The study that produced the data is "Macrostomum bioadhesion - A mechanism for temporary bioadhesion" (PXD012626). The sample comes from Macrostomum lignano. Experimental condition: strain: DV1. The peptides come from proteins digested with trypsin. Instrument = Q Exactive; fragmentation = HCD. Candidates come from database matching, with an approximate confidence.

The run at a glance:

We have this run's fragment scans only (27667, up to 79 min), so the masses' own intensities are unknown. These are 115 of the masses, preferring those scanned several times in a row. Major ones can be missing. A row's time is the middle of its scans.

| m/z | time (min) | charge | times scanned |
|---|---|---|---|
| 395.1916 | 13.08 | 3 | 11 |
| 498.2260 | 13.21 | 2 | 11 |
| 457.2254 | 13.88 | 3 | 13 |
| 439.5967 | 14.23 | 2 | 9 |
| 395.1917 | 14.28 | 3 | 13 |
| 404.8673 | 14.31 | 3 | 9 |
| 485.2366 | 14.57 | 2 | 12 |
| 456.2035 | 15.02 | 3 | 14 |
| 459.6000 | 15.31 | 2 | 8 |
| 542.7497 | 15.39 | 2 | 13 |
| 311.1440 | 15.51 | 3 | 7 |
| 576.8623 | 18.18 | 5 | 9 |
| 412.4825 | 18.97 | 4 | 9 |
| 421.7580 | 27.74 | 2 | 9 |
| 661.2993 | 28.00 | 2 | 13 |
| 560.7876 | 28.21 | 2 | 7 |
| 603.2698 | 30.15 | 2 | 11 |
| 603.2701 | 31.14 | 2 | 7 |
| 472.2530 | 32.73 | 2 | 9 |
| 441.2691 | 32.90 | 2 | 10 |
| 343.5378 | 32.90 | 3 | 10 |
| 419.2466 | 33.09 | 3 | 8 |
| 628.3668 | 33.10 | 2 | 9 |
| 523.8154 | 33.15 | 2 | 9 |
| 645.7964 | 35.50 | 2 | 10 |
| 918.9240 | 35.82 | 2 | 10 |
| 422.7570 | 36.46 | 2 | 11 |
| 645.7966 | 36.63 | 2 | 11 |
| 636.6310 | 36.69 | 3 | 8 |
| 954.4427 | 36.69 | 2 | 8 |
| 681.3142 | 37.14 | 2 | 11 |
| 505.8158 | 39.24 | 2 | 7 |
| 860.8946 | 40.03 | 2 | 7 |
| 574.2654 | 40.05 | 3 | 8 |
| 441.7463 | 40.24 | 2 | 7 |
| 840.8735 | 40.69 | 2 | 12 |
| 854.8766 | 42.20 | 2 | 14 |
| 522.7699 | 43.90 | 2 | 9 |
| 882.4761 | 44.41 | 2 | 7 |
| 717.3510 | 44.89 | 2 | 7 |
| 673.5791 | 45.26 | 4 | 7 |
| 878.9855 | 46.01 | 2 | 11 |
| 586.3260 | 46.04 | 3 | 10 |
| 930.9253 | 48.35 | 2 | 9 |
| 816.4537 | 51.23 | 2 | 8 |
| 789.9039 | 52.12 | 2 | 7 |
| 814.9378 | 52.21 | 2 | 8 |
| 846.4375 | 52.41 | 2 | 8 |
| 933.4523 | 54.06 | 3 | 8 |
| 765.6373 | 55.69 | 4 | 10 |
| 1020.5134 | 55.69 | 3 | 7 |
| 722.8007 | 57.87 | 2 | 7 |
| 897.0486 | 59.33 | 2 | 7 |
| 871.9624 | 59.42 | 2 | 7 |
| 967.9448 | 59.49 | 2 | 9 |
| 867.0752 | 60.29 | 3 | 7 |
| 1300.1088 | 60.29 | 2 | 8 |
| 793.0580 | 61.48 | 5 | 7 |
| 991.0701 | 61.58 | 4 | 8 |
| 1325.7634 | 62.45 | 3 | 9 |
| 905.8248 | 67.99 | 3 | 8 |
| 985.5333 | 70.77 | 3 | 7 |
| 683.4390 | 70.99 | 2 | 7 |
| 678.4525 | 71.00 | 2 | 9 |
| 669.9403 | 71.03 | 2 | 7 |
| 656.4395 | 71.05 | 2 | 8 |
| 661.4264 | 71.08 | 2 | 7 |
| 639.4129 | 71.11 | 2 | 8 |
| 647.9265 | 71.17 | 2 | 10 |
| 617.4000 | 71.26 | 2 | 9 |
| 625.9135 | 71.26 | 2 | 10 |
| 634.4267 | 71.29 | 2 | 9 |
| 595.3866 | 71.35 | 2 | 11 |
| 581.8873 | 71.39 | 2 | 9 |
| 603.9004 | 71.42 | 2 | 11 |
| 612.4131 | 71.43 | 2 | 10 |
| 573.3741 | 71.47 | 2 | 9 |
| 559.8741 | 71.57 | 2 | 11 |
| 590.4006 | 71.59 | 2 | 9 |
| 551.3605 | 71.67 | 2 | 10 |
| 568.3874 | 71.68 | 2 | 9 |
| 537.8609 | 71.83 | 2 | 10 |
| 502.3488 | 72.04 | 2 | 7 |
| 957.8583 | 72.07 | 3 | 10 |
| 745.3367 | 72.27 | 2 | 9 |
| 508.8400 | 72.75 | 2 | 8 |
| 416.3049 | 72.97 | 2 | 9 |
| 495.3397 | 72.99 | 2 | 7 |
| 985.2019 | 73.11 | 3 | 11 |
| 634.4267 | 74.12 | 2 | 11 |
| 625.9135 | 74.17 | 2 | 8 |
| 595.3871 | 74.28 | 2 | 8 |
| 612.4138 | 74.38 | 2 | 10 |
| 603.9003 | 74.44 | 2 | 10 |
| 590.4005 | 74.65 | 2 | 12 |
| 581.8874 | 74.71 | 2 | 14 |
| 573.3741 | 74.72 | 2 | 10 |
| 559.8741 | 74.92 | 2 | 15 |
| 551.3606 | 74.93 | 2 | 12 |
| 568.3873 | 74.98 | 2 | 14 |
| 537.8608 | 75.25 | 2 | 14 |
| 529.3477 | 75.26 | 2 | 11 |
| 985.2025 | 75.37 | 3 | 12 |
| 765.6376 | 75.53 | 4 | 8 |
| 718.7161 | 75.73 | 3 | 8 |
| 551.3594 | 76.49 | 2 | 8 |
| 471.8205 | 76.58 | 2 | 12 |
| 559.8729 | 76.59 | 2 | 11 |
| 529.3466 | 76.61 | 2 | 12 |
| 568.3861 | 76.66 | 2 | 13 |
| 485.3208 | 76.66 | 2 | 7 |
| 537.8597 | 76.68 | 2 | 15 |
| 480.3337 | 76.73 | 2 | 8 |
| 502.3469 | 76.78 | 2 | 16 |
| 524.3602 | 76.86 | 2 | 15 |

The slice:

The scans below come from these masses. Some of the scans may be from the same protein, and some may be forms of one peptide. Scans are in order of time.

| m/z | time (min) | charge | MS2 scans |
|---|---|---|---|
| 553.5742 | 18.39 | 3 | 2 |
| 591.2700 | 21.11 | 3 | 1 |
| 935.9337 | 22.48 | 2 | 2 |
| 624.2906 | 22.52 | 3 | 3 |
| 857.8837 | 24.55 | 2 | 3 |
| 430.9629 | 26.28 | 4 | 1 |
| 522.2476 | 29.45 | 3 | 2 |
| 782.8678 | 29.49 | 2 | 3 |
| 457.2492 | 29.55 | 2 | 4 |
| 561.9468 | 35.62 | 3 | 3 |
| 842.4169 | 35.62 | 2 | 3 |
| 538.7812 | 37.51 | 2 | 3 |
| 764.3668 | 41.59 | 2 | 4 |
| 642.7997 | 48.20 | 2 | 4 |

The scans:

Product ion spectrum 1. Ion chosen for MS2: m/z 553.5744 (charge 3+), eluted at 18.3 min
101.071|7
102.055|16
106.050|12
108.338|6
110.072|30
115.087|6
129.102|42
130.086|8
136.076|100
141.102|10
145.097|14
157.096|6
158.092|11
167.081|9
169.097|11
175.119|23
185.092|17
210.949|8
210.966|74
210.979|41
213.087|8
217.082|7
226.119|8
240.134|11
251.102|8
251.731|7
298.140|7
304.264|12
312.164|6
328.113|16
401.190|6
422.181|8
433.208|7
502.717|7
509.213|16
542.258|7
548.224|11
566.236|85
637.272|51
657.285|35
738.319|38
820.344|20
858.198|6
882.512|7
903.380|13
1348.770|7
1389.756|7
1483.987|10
Assigned peaks: 136.076: Imm-Y | 157.096: int SP-CO | 158.092: y1-NH3 | 167.081: int SP-H2O | 169.097: b2-NH3 | 175.119: y1 | 185.092: int SP | 213.087: int PD | 226.119: b3-NH3 | 312.164: b4-H2O | 328.113: int PDD | 422.181: y3 | 502.717: b10-H2O++ | 509.213: y4 | 542.258: b6 | 548.224: y5-H2O | 566.236: y5 | 637.272: y6 | 657.285: b7 | 738.319: y7 | 820.344: b8 | 903.380: b9-H2O
Rank 1: KGGSPDDYTTAGSC(+57.02)SR (0.99)
Source protein: Uncharacterized protein (BOX15_Mlig017599g1, A0A267EEH9)

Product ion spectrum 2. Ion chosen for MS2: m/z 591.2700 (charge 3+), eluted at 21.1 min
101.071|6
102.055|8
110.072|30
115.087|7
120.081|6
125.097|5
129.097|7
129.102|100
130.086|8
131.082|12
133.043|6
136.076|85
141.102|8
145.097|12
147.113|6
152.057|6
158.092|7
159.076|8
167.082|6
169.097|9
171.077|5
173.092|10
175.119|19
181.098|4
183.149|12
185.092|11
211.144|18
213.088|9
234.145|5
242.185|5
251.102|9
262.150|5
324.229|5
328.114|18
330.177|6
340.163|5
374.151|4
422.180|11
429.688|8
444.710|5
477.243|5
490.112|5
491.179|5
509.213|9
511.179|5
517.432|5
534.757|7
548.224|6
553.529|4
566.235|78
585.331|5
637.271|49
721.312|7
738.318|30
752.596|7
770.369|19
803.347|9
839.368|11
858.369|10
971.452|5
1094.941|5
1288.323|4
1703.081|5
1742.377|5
Against scan 1, the neutral mass is about 113.09 Da heavier. The peaks in common include that scan's y1, y3, y4, y5, y6 and y7. Shifted by that mass: scan 1's b7 to 770.369 (b8 here).
Assigned peaks: 133.043: Imm-C(cam) | 136.076: Imm-Y | 141.102: b3-H2O++ | 145.097: int TA-CO | 158.092: y1-NH3 | 167.082: int SP-H2O | 173.092: int TA | 175.119: y1 | 185.092: int SP | 213.088: int PD | 242.185: b2 | 262.150: y2 | 328.114: int PDD | 330.177: int KGGS | 422.180: y3 | 491.179: int PDDY | 509.213: y4 | 548.224: y5-H2O | 566.235: y5 | 637.271: y6 | 738.318: y7 | 770.369: b8 | 839.368: y8
Rank 1: LKGGSPDDYTTAGSC(+57.02)SR (0.99)
Source protein: Uncharacterized protein (BOX15_Mlig017599g1, A0A267EEH9)

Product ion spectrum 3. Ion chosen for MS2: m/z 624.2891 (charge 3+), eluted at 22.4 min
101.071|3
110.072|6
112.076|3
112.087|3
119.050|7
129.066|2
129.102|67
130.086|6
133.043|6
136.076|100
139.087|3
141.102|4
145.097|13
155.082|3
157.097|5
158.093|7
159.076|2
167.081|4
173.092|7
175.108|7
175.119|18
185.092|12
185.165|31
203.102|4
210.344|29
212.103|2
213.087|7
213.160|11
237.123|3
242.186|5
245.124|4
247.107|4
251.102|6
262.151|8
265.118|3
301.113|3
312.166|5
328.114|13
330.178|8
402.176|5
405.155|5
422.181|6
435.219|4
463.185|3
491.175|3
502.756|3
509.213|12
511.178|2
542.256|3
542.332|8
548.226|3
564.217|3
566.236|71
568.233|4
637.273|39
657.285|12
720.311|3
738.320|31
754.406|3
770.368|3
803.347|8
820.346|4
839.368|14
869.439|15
Compared with scan 2, this peptide measures about 99.06 Da heavier. The peaks in common include that scan's y1, y2, y3, y4, y5, y6, y7 and y8. Shifted by that mass: that scan's b8 to 869.439 (b9 here).
Assigned peaks: 101.071: int AG-CO | 112.087: Imm-R-NH3 | 129.066: int AG | 133.043: Imm-C(cam) | 136.076: Imm-Y | 145.097: int TA-CO | 155.082: int TA-H2O | 157.097: int SP-CO | 158.093: y1-NH3 | 167.081: int SP-H2O | 173.092: int TA | 175.108: int TT-CO | 175.119: y1 | 185.092: int SP | 185.165: a2 | 203.102: int TT | 213.087: int PD | 213.160: b2 | 237.123: int YT-CO | 242.186: int LK | 245.124: y2-NH3 | 247.107: int YT-H2O | 262.151: y2 | 265.118: int YT | 328.114: int PDD | 330.178: int KGGS | 405.155: y3-NH3 | 422.181: y3 | 435.219: b9++ | 491.175: int PDDY | 509.213: y4 | 542.332: b6 | 548.226: y5-H2O | 566.236: y5 | 637.273: y6 | 720.311: y7-H2O | 738.320: y7 | 754.406: b8 | 839.368: y8 | 869.439: b9
Rank 1: VLKGGSPDDYTTAGSC(+57.02)SR (0.99)
Source protein: Uncharacterized protein (BOX15_Mlig017599g1, A0A267EEH9)

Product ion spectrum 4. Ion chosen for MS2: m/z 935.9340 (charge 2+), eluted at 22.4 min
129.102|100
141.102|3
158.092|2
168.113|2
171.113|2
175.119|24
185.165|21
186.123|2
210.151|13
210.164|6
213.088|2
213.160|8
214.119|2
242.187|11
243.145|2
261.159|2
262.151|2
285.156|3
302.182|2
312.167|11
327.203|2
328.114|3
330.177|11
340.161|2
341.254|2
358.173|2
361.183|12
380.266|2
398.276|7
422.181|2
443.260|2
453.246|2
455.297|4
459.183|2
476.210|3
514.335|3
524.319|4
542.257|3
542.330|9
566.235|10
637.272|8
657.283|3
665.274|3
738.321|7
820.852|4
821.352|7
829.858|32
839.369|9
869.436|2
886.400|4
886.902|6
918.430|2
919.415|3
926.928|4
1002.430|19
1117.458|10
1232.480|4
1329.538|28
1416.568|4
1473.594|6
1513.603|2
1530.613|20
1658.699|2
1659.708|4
Same neutral mass as scan 3, at another charge and at about the same time. The peaks in common include that scan's b9, y1, y2, y3, y5, y6, y7 and y8.
Assigned peaks: 158.092: y1-NH3 | 175.119: y1 | 185.165: a2 | 186.123: int KG | 213.088: int PD | 213.160: b2 | 242.187: int LK | 243.145: int KGG | 262.151: y2 | 328.114: int PDD | 330.177: int KGGS | 341.254: b3 | 380.266: b4-H2O | 398.276: b4 | 422.181: y3 | 455.297: b5 | 514.335: a6 | 524.319: b6-H2O | 542.330: b6 | 566.235: y5 | 637.272: y6 | 665.274: y12++ | 738.321: y7 | 820.852: y16-H2O++ | 821.352: y8-H2O | 829.858: y16++ | 839.369: y8 | 869.436: b9 | 886.400: y17++ | 886.902: y17++ isotope | 926.928: precursor-H2O++ | 1002.430: y9 | 1117.458: y10 | 1232.480: y11 | 1329.538: y12 | 1416.568: y13 | 1473.594: y14 | 1530.613: y15 | 1658.699: y16 | 1659.708: y16 isotope
Rank 1: VLKGGSPDDYTTAGSC(+57.02)SR (0.99)
Source protein: Uncharacterized protein (BOX15_Mlig017599g1, A0A267EEH9)

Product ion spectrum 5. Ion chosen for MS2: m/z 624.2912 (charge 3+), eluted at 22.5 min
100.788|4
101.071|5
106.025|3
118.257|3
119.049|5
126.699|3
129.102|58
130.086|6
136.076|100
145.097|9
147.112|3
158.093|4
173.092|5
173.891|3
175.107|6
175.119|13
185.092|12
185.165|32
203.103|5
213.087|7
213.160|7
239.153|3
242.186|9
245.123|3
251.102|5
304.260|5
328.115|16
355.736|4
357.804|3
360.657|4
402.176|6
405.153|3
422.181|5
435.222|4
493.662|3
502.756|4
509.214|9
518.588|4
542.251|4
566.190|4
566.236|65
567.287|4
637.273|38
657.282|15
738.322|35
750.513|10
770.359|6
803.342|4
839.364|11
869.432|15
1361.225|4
The same neutral mass as scan 4, at another charge and at about the same time. Shared peaks include that scan's b2, b9, y1, y3, y5, y6, y7 and y8.
Assigned peaks: 136.076: Imm-Y | 145.097: int TA-CO | 158.093: y1-NH3 | 173.092: int TA | 175.107: int TT-CO | 175.119: y1 | 185.092: int SP | 185.165: a2 | 203.103: int TT | 213.087: int PD | 213.160: b2 | 242.186: int LK | 245.123: y2-NH3 | 328.115: int PDD | 360.657: y7-H2O++ | 405.153: y3-NH3 | 422.181: y3 | 435.222: b9++ | 509.214: y4 | 566.236: y5 | 637.273: y6 | 738.322: y7 | 839.364: y8 | 869.432: b9
Rank 1: VLKGGSPDDYTTAGSC(+57.02)SR (0.99)
Source protein: Uncharacterized protein (BOX15_Mlig017599g1, A0A267EEH9)

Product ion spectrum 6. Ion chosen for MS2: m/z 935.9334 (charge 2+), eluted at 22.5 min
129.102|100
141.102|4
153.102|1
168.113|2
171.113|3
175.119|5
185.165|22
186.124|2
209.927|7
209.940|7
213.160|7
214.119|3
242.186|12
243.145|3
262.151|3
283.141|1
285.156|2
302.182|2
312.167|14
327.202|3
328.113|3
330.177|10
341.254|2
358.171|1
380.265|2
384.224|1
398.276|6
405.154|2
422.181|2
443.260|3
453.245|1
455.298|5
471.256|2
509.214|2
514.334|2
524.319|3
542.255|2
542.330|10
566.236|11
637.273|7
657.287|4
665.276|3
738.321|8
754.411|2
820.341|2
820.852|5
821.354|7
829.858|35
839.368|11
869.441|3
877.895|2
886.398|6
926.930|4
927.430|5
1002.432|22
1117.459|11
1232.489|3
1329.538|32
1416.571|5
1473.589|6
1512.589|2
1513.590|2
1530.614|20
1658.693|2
Same neutral mass as scan 5, in a different charge state and at about the same time. The peaks in common include that scan's b9, y1, y3, y4, y5, y6, y7 and y8.
Assigned peaks: 175.119: y1 | 185.165: a2 | 186.124: int KG | 213.160: b2 | 242.186: int LK | 243.145: int KGG | 262.151: y2 | 328.113: int PDD | 330.177: int KGGS | 341.254: b3 | 380.265: b4-H2O | 398.276: b4 | 405.154: y3-NH3 | 422.181: y3 | 455.298: b5 | 509.214: y4 | 514.334: a6 | 524.319: b6-H2O | 542.330: b6 | 566.236: y5 | 637.273: y6 | 665.276: y12++ | 738.321: y7 | 754.411: b8 | 820.852: y16-H2O++ | 821.354: y8-H2O | 829.858: y16++ | 839.368: y8 | 869.441: b9 | 886.398: y17++ | 926.930: precursor-H2O++ | 927.430: precursor-NH3++ | 1002.432: y9 | 1117.459: y10 | 1232.489: y11 | 1329.538: y12 | 1416.571: y13 | 1473.589: y14 | 1513.590: y15-NH3 | 1530.614: y15
Rank 1: VLKGGSPDDYTTAGSC(+57.02)SR (0.99)
Source protein: Uncharacterized protein (BOX15_Mlig017599g1, A0A267EEH9)

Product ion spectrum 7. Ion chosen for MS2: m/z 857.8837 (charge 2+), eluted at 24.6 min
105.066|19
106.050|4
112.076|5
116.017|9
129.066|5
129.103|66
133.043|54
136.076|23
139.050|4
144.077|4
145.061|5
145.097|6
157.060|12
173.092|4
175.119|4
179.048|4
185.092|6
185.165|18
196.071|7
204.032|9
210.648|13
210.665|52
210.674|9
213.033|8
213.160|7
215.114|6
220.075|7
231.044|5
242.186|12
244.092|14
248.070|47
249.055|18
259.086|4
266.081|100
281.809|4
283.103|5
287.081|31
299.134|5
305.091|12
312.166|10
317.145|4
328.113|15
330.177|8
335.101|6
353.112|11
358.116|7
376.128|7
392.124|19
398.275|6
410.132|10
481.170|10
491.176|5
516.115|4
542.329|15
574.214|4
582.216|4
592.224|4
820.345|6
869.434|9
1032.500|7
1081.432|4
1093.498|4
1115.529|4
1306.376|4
Against scan 3, the neutral mass is about 156.09 Da lighter. Shared peaks include scan 3's b2, b6 and b9. Moved by the same mass: scan 3's y3 to 266.081 (y2 here), y4 to 353.112 (y3 here), y5 to 410.132 (y4 here), y6 to 481.170 (y5 here), y7 to 582.216 (y6 here).
Assigned peaks: 106.050: y1 | 133.043: Imm-C(cam) | 136.076: Imm-Y | 185.165: a2 | 213.160: b2 | 248.070: y2-H2O | 266.081: y2 | 287.081: int GSC(+57.02)-H2O | 299.134: int GGSP | 305.091: int GSC(+57.02) | 317.145: int TAGS | 328.113: int PDD | 330.177: int KGGS | 335.101: y3-H2O | 353.112: y3 | 376.128: int AGSC(+57.02) | 392.124: y4-H2O | 398.275: b4 | 410.132: y4 | 481.170: y5 | 491.176: int PDDY | 542.329: b6 | 582.216: y6 | 592.224: int PDDYT | 869.434: b9 | 1032.500: b10 | 1115.529: b11-H2O
Rank 1: VLKGGSPDDYTTAGSC(+57.02)S (0.99)
Source protein: Uncharacterized protein (BOX15_Mlig017599g1, A0A267EEH9)

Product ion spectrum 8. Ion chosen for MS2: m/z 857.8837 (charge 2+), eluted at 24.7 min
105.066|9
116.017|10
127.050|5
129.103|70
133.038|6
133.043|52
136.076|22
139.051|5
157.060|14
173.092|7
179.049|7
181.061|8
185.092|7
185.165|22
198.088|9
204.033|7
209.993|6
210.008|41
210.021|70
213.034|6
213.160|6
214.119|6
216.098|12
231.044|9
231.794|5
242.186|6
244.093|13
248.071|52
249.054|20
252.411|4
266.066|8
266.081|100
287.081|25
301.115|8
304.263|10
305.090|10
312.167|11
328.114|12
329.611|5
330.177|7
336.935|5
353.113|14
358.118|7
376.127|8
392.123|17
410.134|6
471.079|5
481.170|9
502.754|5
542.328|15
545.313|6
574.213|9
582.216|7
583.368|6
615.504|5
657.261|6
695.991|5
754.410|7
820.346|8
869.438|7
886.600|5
The same precursor as scan 7 and at about the same time. Recurring here: that scan's b2, b6, b9, y2, y3, y4, y5 and y6.
Assigned peaks: 133.043: Imm-C(cam) | 136.076: Imm-Y | 185.165: a2 | 198.088: int AGS-H2O | 213.160: b2 | 216.098: int AGS | 248.071: y2-H2O | 266.081: y2 | 287.081: int GSC(+57.02)-H2O | 305.090: int GSC(+57.02) | 328.114: int PDD | 330.177: int KGGS | 353.113: y3 | 376.127: int AGSC(+57.02) | 392.123: y4-H2O | 410.134: y4 | 481.170: y5 | 542.328: b6 | 582.216: y6 | 754.410: b8 | 869.438: b9
Rank 1: VLKGGSPDDYTTAGSC(+57.02)S (0.99)
Source protein: Uncharacterized protein (BOX15_Mlig017599g1, A0A267EEH9)

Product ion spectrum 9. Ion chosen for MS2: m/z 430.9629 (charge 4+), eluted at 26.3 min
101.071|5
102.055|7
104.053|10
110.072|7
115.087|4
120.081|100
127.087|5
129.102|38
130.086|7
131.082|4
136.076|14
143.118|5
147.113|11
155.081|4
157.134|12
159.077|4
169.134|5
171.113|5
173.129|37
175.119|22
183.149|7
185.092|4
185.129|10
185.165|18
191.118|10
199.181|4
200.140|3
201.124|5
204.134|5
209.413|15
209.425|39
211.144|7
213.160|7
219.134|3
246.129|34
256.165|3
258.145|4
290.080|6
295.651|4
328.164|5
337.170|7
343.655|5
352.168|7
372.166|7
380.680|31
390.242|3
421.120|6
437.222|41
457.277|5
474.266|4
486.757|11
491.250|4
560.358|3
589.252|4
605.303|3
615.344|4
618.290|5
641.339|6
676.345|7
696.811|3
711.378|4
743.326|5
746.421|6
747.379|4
Assigned peaks: 102.055: Imm-E | 104.053: Imm-M | 173.129: a2 | 175.119: y1 | 201.124: b2 | 246.129: y3++ | 343.655: y5-NH3++ | 352.168: y5++ | 372.166: y6-NH3++ | 380.680: y6++ | 421.120: int C(+57.02)EM | 437.222: y7++ | 486.757: y8++ | 491.250: y3 | 589.252: y4-NH3 | 618.290: b5 | 696.811: y11++ | 743.326: y6-NH3
Rank 1: SLKC(+57.02)EMVLGPDC(+57.02)RR (0.99)
Source protein: Uncharacterized protein (BOX15_Mlig017599g1, A0A267EEH9)

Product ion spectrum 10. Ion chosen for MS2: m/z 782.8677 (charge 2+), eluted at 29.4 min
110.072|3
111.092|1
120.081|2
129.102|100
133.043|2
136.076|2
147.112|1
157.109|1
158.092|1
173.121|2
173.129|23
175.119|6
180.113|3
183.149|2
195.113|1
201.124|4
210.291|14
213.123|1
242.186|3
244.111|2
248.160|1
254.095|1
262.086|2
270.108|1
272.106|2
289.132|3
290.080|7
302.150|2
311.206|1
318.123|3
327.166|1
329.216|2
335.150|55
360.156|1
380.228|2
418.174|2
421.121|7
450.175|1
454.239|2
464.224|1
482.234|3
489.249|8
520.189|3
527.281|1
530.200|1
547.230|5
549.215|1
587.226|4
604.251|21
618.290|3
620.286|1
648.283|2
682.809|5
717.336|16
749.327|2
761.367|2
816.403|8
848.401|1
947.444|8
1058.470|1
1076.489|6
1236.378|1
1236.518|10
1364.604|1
Relative to scan 9, this peptide measures about 156.10 Da lighter. Recurring here: scan 9's b2, b5 and y1. Shifted by that mass: that scan's y3 to 335.150 (y2 here).
Assigned peaks: 133.043: Imm-C(cam) | 157.109: y1-H2O | 158.092: y1-NH3 | 173.129: a2 | 175.119: y1 | 201.124: b2 | 242.186: int LK | 262.086: int C(+57.02)E-CO | 270.108: int GPD | 289.132: int KC(+57.02) | 290.080: int C(+57.02)E | 311.206: b3-H2O | 318.123: y2-NH3 | 329.216: b3 | 335.150: y2 | 360.156: int EMV | 418.174: int KC(+57.02)E | 421.121: int C(+57.02)EM | 450.175: y3 | 489.249: b4 | 520.189: int C(+57.02)EMV | 530.200: y4-NH3 | 547.230: y4 | 549.215: int KC(+57.02)EM | 587.226: y5-NH3 | 604.251: y5 | 618.290: b5 | 682.809: y11++ | 717.336: y6 | 749.327: b6 | 816.403: y7 | 848.401: b7 | 947.444: y8 | 1058.470: y9-H2O | 1076.489: y9 | 1236.518: y10 | 1364.604: y11
Rank 1: SLKC(+57.02)EMVLGPDC(+57.02)R (0.99)
Source protein: Uncharacterized protein (BOX15_Mlig017599g1, A0A267EEH9)

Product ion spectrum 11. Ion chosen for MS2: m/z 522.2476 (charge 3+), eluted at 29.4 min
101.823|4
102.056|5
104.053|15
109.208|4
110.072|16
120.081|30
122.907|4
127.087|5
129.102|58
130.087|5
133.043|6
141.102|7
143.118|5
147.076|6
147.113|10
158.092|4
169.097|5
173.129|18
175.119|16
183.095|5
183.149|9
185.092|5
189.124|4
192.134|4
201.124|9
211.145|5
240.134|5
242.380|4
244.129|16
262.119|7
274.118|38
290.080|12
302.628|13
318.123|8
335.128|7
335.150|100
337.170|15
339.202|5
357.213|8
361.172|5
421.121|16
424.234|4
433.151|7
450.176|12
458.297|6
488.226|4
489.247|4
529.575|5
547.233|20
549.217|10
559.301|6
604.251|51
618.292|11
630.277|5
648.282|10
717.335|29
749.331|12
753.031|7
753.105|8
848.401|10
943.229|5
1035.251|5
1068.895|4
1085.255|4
The same neutral mass as scan 10, in a different charge state and at about the same time. Shared peaks include scan 10's b6, b7, y1, y2, y3, y4, y5 and y6.
Assigned peaks: 102.056: Imm-E | 104.053: Imm-M | 133.043: Imm-C(cam) | 158.092: y1-NH3 | 173.129: a2 | 175.119: y1 | 201.124: b2 | 274.118: y4++ | 290.080: int C(+57.02)E | 302.628: y5++ | 318.123: y2-NH3 | 335.150: y2 | 421.121: int C(+57.02)EM | 433.151: y3-NH3 | 450.176: y3 | 489.247: b4 | 547.233: y4 | 549.217: int KC(+57.02)EM | 604.251: y5 | 618.292: b5 | 717.335: y6 | 749.331: b6 | 848.401: b7
Rank 1: SLKC(+57.02)EMVLGPDC(+57.02)R (0.99)
Source protein: Uncharacterized protein (BOX15_Mlig017599g1, A0A267EEH9)

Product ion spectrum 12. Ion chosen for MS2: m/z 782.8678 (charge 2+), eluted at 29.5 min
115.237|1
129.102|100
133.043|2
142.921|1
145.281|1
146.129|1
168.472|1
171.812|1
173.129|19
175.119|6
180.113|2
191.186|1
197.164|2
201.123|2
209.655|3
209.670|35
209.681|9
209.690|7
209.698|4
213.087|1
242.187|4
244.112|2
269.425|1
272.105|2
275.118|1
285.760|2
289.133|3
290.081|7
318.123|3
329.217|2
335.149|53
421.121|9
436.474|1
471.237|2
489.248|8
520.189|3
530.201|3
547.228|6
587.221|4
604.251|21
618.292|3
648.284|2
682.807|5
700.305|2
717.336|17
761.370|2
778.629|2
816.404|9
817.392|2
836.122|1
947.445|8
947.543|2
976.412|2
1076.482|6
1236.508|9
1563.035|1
Same neutral mass as scan 11, at another charge and at about the same time. Shared peaks include scan 11's b2, b4, b5, y1, y2, y4, y5 and y6.
Assigned peaks: 133.043: Imm-C(cam) | 173.129: a2 | 175.119: y1 | 201.123: b2 | 213.087: int PD | 242.187: int LK | 289.133: int KC(+57.02) | 290.081: int C(+57.02)E | 318.123: y2-NH3 | 329.217: b3 | 335.149: y2 | 421.121: int C(+57.02)EM | 471.237: b4-H2O | 489.248: b4 | 520.189: int C(+57.02)EMV | 530.201: y4-NH3 | 547.228: y4 | 587.221: y5-NH3 | 604.251: y5 | 618.292: b5 | 682.807: y11++ | 700.305: y6-NH3 | 717.336: y6 | 816.404: y7 | 947.445: y8 | 1076.482: y9 | 1236.508: y10
Rank 1: SLKC(+57.02)EMVLGPDC(+57.02)R (0.99)
Source protein: Uncharacterized protein (BOX15_Mlig017599g1, A0A267EEH9)

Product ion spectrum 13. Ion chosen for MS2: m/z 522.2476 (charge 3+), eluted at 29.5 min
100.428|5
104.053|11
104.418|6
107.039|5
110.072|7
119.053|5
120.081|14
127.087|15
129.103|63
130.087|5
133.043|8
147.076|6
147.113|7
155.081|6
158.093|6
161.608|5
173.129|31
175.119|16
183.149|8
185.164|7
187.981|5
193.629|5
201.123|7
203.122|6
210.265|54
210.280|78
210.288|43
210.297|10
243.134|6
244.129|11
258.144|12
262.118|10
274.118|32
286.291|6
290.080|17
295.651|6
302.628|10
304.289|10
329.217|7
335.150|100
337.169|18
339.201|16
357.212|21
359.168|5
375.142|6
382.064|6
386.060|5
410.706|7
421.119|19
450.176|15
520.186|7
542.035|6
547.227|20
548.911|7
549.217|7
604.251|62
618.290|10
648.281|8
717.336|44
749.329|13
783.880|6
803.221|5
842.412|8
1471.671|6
The same precursor as scan 11 and at about the same time. Recurring here: scan 11's y1, y2, y3, y4, y4++, y5, y5++ and y6.
Assigned peaks: 104.053: Imm-M | 133.043: Imm-C(cam) | 158.093: y1-NH3 | 173.129: a2 | 175.119: y1 | 201.123: b2 | 274.118: y4++ | 302.628: y5++ | 329.217: b3 | 335.150: y2 | 359.168: y6++ | 421.119: int C(+57.02)EM | 450.176: y3 | 520.186: int C(+57.02)EMV | 547.227: y4 | 549.217: int KC(+57.02)EM | 604.251: y5 | 618.290: b5 | 717.336: y6 | 749.329: b6
Rank 1: SLKC(+57.02)EMVLGPDC(+57.02)R (0.99)
Source protein: Uncharacterized protein (BOX15_Mlig017599g1, A0A267EEH9)

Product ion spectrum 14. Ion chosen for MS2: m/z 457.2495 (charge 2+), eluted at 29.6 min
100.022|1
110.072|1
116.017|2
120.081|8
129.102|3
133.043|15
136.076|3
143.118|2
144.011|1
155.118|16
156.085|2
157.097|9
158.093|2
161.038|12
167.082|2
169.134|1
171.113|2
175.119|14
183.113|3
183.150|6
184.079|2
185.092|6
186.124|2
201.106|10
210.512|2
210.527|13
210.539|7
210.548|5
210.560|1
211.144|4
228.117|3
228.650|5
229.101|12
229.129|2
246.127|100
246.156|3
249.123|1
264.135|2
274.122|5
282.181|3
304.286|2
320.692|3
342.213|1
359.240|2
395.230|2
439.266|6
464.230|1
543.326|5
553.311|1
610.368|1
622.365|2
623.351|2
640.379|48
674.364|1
Assigned peaks: 133.043: a1 | 157.097: int PS-CO | 158.093: y1-NH3 | 167.082: int PS-H2O | 175.119: y1 | 183.150: int LP-CO | 185.092: int PS | 211.144: int LP | 228.650: y4++ | 229.129: y2-NH3 | 246.127: a2 | 246.156: y2 | 274.122: b2 | 282.181: int PLA | 320.692: y6++ | 342.213: y3-NH3 | 359.240: y3 | 395.230: int LPSP | 439.266: y4-NH3 | 543.326: y5 | 622.365: y6-H2O | 623.351: y6-NH3 | 640.379: y6
Rank 1: C(+57.02)LPSPLAR (0.99)
Source protein: Uncharacterized protein (BOX15_Mlig017599g1, A0A267EEH9)

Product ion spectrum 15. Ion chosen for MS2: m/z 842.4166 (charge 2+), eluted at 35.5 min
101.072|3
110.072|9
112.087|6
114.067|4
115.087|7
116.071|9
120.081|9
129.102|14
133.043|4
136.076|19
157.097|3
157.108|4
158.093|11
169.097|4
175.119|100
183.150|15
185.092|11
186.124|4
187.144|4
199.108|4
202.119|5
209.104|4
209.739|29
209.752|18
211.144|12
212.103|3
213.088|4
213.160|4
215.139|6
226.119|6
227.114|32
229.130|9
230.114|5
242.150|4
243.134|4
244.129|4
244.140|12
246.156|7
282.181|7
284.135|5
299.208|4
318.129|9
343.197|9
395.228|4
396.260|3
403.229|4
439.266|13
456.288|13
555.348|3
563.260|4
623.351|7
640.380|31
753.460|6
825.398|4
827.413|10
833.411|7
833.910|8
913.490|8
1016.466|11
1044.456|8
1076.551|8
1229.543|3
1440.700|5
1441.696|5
Compared with scan 14, the neutral mass is about 770.33 Da heavier. Shared peaks include that scan's y1, y2 and y6. Shifted by that mass: scan 14's b2 to 1044.456 (b9 here).
Assigned peaks: 112.087: Imm-R-NH3 | 133.043: Imm-C(cam) | 136.076: Imm-Y | 157.097: int PS-CO | 157.108: y1-H2O | 158.093: y1-NH3 | 175.119: y1 | 183.150: int LP-CO | 185.092: int PS | 211.144: int LP | 227.114: b2-NH3 | 229.130: y2-NH3 | 244.140: b2 | 246.156: y2 | 282.181: int PLA | 284.135: b3-NH3 | 395.228: int LPSP | 439.266: y4-NH3 | 456.288: y4 | 623.351: y6-NH3 | 640.380: y6 | 753.460: y7 | 833.411: precursor-H2O++ | 833.910: precursor-NH3++ | 913.490: y8 | 1016.466: a9 | 1044.456: b9 | 1076.551: y9 | 1440.700: y13 | 1441.696: y13 isotope
Rank 1: SRGSGYYC(+57.02)LPSPLAR (0.99)
Source protein: Uncharacterized protein (BOX15_Mlig017599g1, A0A267EEH9)

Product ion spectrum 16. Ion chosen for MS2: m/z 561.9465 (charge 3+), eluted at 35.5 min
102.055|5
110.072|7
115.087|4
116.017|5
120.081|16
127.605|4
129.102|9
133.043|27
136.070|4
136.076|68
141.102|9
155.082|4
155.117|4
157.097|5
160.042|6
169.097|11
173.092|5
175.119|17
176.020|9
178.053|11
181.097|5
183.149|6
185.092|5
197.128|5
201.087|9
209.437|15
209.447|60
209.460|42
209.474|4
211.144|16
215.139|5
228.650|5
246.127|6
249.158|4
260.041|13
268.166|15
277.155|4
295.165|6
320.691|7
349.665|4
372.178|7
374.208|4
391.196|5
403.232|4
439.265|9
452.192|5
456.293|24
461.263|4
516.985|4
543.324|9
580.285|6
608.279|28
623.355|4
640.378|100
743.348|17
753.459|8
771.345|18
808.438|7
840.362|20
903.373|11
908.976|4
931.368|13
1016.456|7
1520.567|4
The same neutral mass as scan 15, in a different charge state and at about the same time. Shared peaks include scan 15's y1, y4, y6 and y7.
Assigned peaks: 133.043: Imm-C(cam) | 136.076: Imm-Y | 175.119: y1 | 228.650: y4++ | 320.691: y6++ | 439.265: y4-NH3 | 456.293: y4 | 543.324: y5 | 580.285: a6 | 608.279: b6 | 623.355: y6-NH3 | 640.378: y6 | 743.348: a7 | 753.459: y7 | 771.345: b7 | 903.373: a8 | 931.368: b8
Rank 1: SRGSGYYC(+57.02)LPSPLAR (0.99)
Source protein: Uncharacterized protein (BOX15_Mlig017599g1, A0A267EEH9)

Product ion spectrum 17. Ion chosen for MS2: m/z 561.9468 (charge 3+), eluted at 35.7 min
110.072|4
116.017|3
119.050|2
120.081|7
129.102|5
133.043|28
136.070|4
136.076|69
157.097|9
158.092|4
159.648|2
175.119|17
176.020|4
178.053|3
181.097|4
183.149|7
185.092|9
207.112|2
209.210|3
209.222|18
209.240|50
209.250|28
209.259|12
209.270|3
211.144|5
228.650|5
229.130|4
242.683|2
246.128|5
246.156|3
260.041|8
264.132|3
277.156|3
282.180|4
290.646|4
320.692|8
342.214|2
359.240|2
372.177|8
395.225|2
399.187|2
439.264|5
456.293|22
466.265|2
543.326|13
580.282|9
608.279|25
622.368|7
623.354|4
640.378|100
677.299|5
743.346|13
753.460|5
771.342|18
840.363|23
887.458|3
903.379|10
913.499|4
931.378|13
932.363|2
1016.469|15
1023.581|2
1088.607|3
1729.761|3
Same neutral mass as scan 15, at another charge and at about the same time. The peaks in common include that scan's y1, y2, y4, y6, y7 and y8.
Assigned peaks: 133.043: Imm-C(cam) | 136.076: Imm-Y | 157.097: int PS-CO | 158.092: y1-NH3 | 175.119: y1 | 183.149: int LP-CO | 185.092: int PS | 211.144: int LP | 228.650: y4++ | 229.130: y2-NH3 | 246.156: y2 | 282.180: int PLA | 320.692: y6++ | 342.214: y3-NH3 | 359.240: y3 | 439.264: y4-NH3 | 456.293: y4 | 466.265: int PSPLA | 543.326: y5 | 580.282: a6 | 608.279: b6 | 622.368: y6-H2O | 623.354: y6-NH3 | 640.378: y6 | 743.346: a7 | 753.460: y7 | 771.342: b7 | 903.379: a8 | 913.499: y8 | 931.378: b8
Rank 1: SRGSGYYC(+57.02)LPSPLAR (0.99)
Source protein: Uncharacterized protein (BOX15_Mlig017599g1, A0A267EEH9)

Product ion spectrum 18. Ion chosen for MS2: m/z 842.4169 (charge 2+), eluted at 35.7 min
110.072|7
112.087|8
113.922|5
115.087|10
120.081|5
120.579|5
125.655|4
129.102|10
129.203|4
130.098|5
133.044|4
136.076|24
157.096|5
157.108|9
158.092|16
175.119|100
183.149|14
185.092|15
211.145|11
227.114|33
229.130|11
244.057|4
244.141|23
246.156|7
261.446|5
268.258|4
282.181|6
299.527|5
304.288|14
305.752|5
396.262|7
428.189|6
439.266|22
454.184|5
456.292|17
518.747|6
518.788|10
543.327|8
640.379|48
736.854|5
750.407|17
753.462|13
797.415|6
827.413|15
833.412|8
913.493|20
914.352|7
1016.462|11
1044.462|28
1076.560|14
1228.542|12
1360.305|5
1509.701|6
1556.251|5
The same precursor as scan 15 and at about the same time. The peaks in common include scan 15's b9, y1, y2, y4, y6, y7, y8 and y9.
Assigned peaks: 112.087: Imm-R-NH3 | 133.044: Imm-C(cam) | 136.076: Imm-Y | 157.096: int PS-CO | 157.108: y1-H2O | 158.092: y1-NH3 | 175.119: y1 | 183.149: int LP-CO | 185.092: int PS | 211.145: int LP | 227.114: b2-NH3 | 229.130: y2-NH3 | 244.141: b2 | 246.156: y2 | 282.181: int PLA | 428.189: b5-NH3 | 439.266: y4-NH3 | 456.292: y4 | 543.327: y5 | 640.379: y6 | 753.462: y7 | 833.412: precursor-H2O++ | 913.493: y8 | 914.352: b8-NH3 | 1016.462: a9 | 1044.462: b9 | 1076.560: y9 | 1228.542: b11
Rank 1: SRGSGYYC(+57.02)LPSPLAR (0.99)
Source protein: Uncharacterized protein (BOX15_Mlig017599g1, A0A267EEH9)

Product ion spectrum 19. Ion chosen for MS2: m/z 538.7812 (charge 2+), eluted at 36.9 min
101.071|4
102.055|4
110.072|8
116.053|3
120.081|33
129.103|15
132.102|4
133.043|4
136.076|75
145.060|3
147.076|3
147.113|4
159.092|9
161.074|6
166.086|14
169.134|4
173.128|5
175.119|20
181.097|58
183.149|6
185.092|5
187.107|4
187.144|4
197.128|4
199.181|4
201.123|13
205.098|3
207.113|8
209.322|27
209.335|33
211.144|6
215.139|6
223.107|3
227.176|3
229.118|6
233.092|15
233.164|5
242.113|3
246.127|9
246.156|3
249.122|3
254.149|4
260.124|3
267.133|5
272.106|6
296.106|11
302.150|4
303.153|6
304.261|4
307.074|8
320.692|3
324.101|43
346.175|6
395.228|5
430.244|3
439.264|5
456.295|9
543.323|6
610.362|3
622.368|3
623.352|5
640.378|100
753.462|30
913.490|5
Compared with scan 14, this peptide measures about 163.06 Da heavier. Recurring here: that scan's y1, y2, y5, y6 and y6++.
Assigned peaks: 133.043: Imm-C(cam) | 136.076: Imm-Y | 175.119: y1 | 183.149: int LP-CO | 185.092: int PS | 211.144: int LP | 246.156: y2 | 296.106: a2 | 320.692: y6++ | 324.101: b2 | 395.228: int LPSP | 439.264: y4-NH3 | 456.295: y4 | 543.323: y5 | 622.368: y6-H2O | 623.352: y6-NH3 | 640.378: y6 | 753.462: y7 | 913.490: y8
Rank 1: YC(+57.02)LPSPLAR (0.99)
Source protein: Uncharacterized protein (BOX15_Mlig017599g1, A0A267EEH9)

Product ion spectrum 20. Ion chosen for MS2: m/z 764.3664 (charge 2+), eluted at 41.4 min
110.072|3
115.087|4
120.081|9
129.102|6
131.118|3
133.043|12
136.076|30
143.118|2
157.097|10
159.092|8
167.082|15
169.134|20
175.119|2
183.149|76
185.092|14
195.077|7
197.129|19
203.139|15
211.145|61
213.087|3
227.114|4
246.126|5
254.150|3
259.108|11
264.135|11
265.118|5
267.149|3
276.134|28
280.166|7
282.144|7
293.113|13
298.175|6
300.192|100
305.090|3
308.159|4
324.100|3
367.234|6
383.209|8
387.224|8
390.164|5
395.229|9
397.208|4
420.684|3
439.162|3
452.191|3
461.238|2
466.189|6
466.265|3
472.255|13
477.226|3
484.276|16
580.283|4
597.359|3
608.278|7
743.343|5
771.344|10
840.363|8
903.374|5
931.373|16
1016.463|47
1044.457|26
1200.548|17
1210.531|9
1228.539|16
Relative to scan 16, the neutral mass is about 156.10 Da lighter. Shared peaks include that scan's b6, b7 and b8. Moved by the same mass: scan 16's y4 to 300.192 (y3 here), y5 to 387.224 (y4 here), y6 to 484.276 (y5 here), y7 to 597.359 (y6 here).
Assigned peaks: 133.043: Imm-C(cam) | 136.076: Imm-Y | 203.139: y2 | 227.114: b2-NH3 | 264.135: int PSP-H2O | 280.166: int LPS-H2O | 282.144: int PSP | 298.175: int LPS | 300.192: y3 | 387.224: y4 | 395.229: int LPSP | 466.189: b8++ | 466.265: y5-H2O | 484.276: y5 | 580.283: a6 | 597.359: y6 | 608.278: b6 | 743.343: a7 | 771.344: b7 | 903.374: a8 | 931.373: b8 | 1016.463: a9 | 1044.457: b9 | 1200.548: a11 | 1210.531: b11-H2O | 1228.539: b11
Rank 1: SRGSGYYC(+57.02)LPSPLA (0.99)
Source protein: Uncharacterized protein (BOX15_Mlig017599g1, A0A267EEH9)

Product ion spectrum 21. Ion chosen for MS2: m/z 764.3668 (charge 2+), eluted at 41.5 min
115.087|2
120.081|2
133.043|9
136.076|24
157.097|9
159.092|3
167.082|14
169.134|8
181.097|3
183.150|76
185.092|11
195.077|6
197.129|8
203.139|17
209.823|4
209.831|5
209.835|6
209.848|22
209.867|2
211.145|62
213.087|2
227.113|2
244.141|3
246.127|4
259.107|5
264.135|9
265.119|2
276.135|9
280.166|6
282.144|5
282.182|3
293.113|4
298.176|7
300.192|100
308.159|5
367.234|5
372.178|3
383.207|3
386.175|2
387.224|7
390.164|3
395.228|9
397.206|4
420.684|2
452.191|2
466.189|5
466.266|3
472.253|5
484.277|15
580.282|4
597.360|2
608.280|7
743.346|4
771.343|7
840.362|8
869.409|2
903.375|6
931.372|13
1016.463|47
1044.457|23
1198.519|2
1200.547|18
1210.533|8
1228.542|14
The same precursor as scan 20 and at about the same time. The peaks in common include that scan's b8++, b9, b11, y2, y3, y4, y5 and y6.
Assigned peaks: 133.043: Imm-C(cam) | 136.076: Imm-Y | 203.139: y2 | 227.113: b2-NH3 | 244.141: b2 | 264.135: int PSP-H2O | 280.166: int LPS-H2O | 282.144: int PSP | 282.182: y3-H2O | 298.176: int LPS | 300.192: y3 | 386.175: b7++ | 387.224: y4 | 395.228: int LPSP | 466.189: b8++ | 466.266: y5-H2O | 484.277: y5 | 580.282: a6 | 597.360: y6 | 608.280: b6 | 743.346: a7 | 771.343: b7 | 903.375: a8 | 931.372: b8 | 1016.463: a9 | 1044.457: b9 | 1200.547: a11 | 1210.533: b11-H2O | 1228.542: b11
Rank 1: SRGSGYYC(+57.02)LPSPLA (0.99)
Source protein: Uncharacterized protein (BOX15_Mlig017599g1, A0A267EEH9)

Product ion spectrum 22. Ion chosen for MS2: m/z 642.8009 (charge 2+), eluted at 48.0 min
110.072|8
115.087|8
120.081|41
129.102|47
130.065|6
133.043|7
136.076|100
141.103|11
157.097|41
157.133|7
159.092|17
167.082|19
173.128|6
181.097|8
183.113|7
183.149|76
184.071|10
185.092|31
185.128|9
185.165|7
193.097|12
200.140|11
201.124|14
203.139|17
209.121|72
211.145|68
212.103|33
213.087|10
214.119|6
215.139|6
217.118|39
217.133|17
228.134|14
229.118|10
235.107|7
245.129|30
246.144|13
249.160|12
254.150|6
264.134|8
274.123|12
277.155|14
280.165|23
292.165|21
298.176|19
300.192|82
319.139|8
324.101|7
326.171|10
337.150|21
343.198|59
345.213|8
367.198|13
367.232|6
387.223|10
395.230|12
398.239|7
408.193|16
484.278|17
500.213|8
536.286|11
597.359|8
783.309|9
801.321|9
Compared with scan 20, the neutral mass is about 243.13 Da lighter. The peaks in common include scan 20's y2, y3, y4, y5 and y6. Moved by the same mass: that scan's b9 to 801.321 (b7 here).
Assigned peaks: 133.043: Imm-C(cam) | 136.076: Imm-Y | 184.071: b3-H2O | 185.128: y2-H2O | 203.139: y2 | 280.165: int LPS-H2O | 298.176: int LPS | 300.192: y3 | 387.223: y4 | 395.230: int LPSP | 484.278: y5 | 597.359: y6 | 783.309: b7-H2O | 801.321: b7
Rank 1: GSGYYC(+57.02)LPSPLA (0.85)
Source protein: Uncharacterized protein (BOX15_Mlig017599g1, A0A267EEH9)

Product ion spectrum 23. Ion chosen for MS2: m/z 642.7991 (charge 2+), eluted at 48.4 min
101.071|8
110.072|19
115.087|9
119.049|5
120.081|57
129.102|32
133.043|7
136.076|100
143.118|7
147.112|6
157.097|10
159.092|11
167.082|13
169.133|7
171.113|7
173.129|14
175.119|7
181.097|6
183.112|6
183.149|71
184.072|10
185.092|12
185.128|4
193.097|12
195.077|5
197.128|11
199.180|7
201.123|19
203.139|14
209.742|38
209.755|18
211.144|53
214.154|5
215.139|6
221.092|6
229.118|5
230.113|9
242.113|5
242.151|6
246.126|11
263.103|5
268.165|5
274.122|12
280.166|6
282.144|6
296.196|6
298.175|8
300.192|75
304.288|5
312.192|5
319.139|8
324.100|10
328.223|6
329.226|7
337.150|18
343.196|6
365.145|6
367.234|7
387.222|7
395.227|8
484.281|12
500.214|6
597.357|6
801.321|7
The same precursor as scan 22 and at about the same time. Shared peaks include scan 22's b7, y2, y3, y4, y5 and y6.
Assigned peaks: 133.043: Imm-C(cam) | 136.076: Imm-Y | 184.072: b3-H2O | 185.128: y2-H2O | 203.139: y2 | 280.166: int LPS-H2O | 282.144: int PSP | 298.175: int LPS | 300.192: y3 | 337.150: a4 | 365.145: b4 | 387.222: y4 | 395.227: int LPSP | 484.281: y5 | 597.357: y6 | 801.321: b7
Rank 1: GSGYYC(+57.02)LPSPLA (0.99)
Source protein: Uncharacterized protein (BOX15_Mlig017599g1, A0A267EEH9)

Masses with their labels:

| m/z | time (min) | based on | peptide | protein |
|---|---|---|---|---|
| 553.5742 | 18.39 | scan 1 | KGGSPDDYTTAGSC(+57.02)SR | Uncharacterized protein (A0A267EEH9) |
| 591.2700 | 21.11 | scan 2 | LKGGSPDDYTTAGSC(+57.02)SR | Uncharacterized protein (A0A267EEH9) |
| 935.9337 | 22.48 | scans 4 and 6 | VLKGGSPDDYTTAGSC(+57.02)SR | Uncharacterized protein (A0A267EEH9) |
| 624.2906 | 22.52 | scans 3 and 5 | VLKGGSPDDYTTAGSC(+57.02)SR | Uncharacterized protein (A0A267EEH9) |
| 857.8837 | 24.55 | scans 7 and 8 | VLKGGSPDDYTTAGSC(+57.02)S | Uncharacterized protein (A0A267EEH9) |
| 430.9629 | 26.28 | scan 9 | SLKC(+57.02)EMVLGPDC(+57.02)RR | Uncharacterized protein (A0A267EEH9) |
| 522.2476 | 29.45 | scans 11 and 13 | SLKC(+57.02)EMVLGPDC(+57.02)R | Uncharacterized protein (A0A267EEH9) |
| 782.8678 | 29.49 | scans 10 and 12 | SLKC(+57.02)EMVLGPDC(+57.02)R | Uncharacterized protein (A0A267EEH9) |
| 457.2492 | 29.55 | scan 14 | C(+57.02)LPSPLAR | Uncharacterized protein (A0A267EEH9) |
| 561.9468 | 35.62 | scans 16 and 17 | SRGSGYYC(+57.02)LPSPLAR | Uncharacterized protein (A0A267EEH9) |
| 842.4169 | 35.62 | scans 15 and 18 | SRGSGYYC(+57.02)LPSPLAR | Uncharacterized protein (A0A267EEH9) |
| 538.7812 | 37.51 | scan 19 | YC(+57.02)LPSPLAR | Uncharacterized protein (A0A267EEH9) |
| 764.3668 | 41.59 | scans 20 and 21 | SRGSGYYC(+57.02)LPSPLA | Uncharacterized protein (A0A267EEH9) |
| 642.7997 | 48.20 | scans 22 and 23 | GSGYYC(+57.02)LPSPLA | Uncharacterized protein (A0A267EEH9) |

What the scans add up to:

- Scans 1, 2, 3, 4, 5, 6, 7, 8, 9, 10, 11, 12, 13, 14, 15, 16, 17, 18, 19, 20, 21, 22 and 23: 11 peptides of Uncharacterized protein (BOX15_Mlig017599g1, A0A267EEH9). These scans cover residues 103-120 and 123-151 of its 164 residues.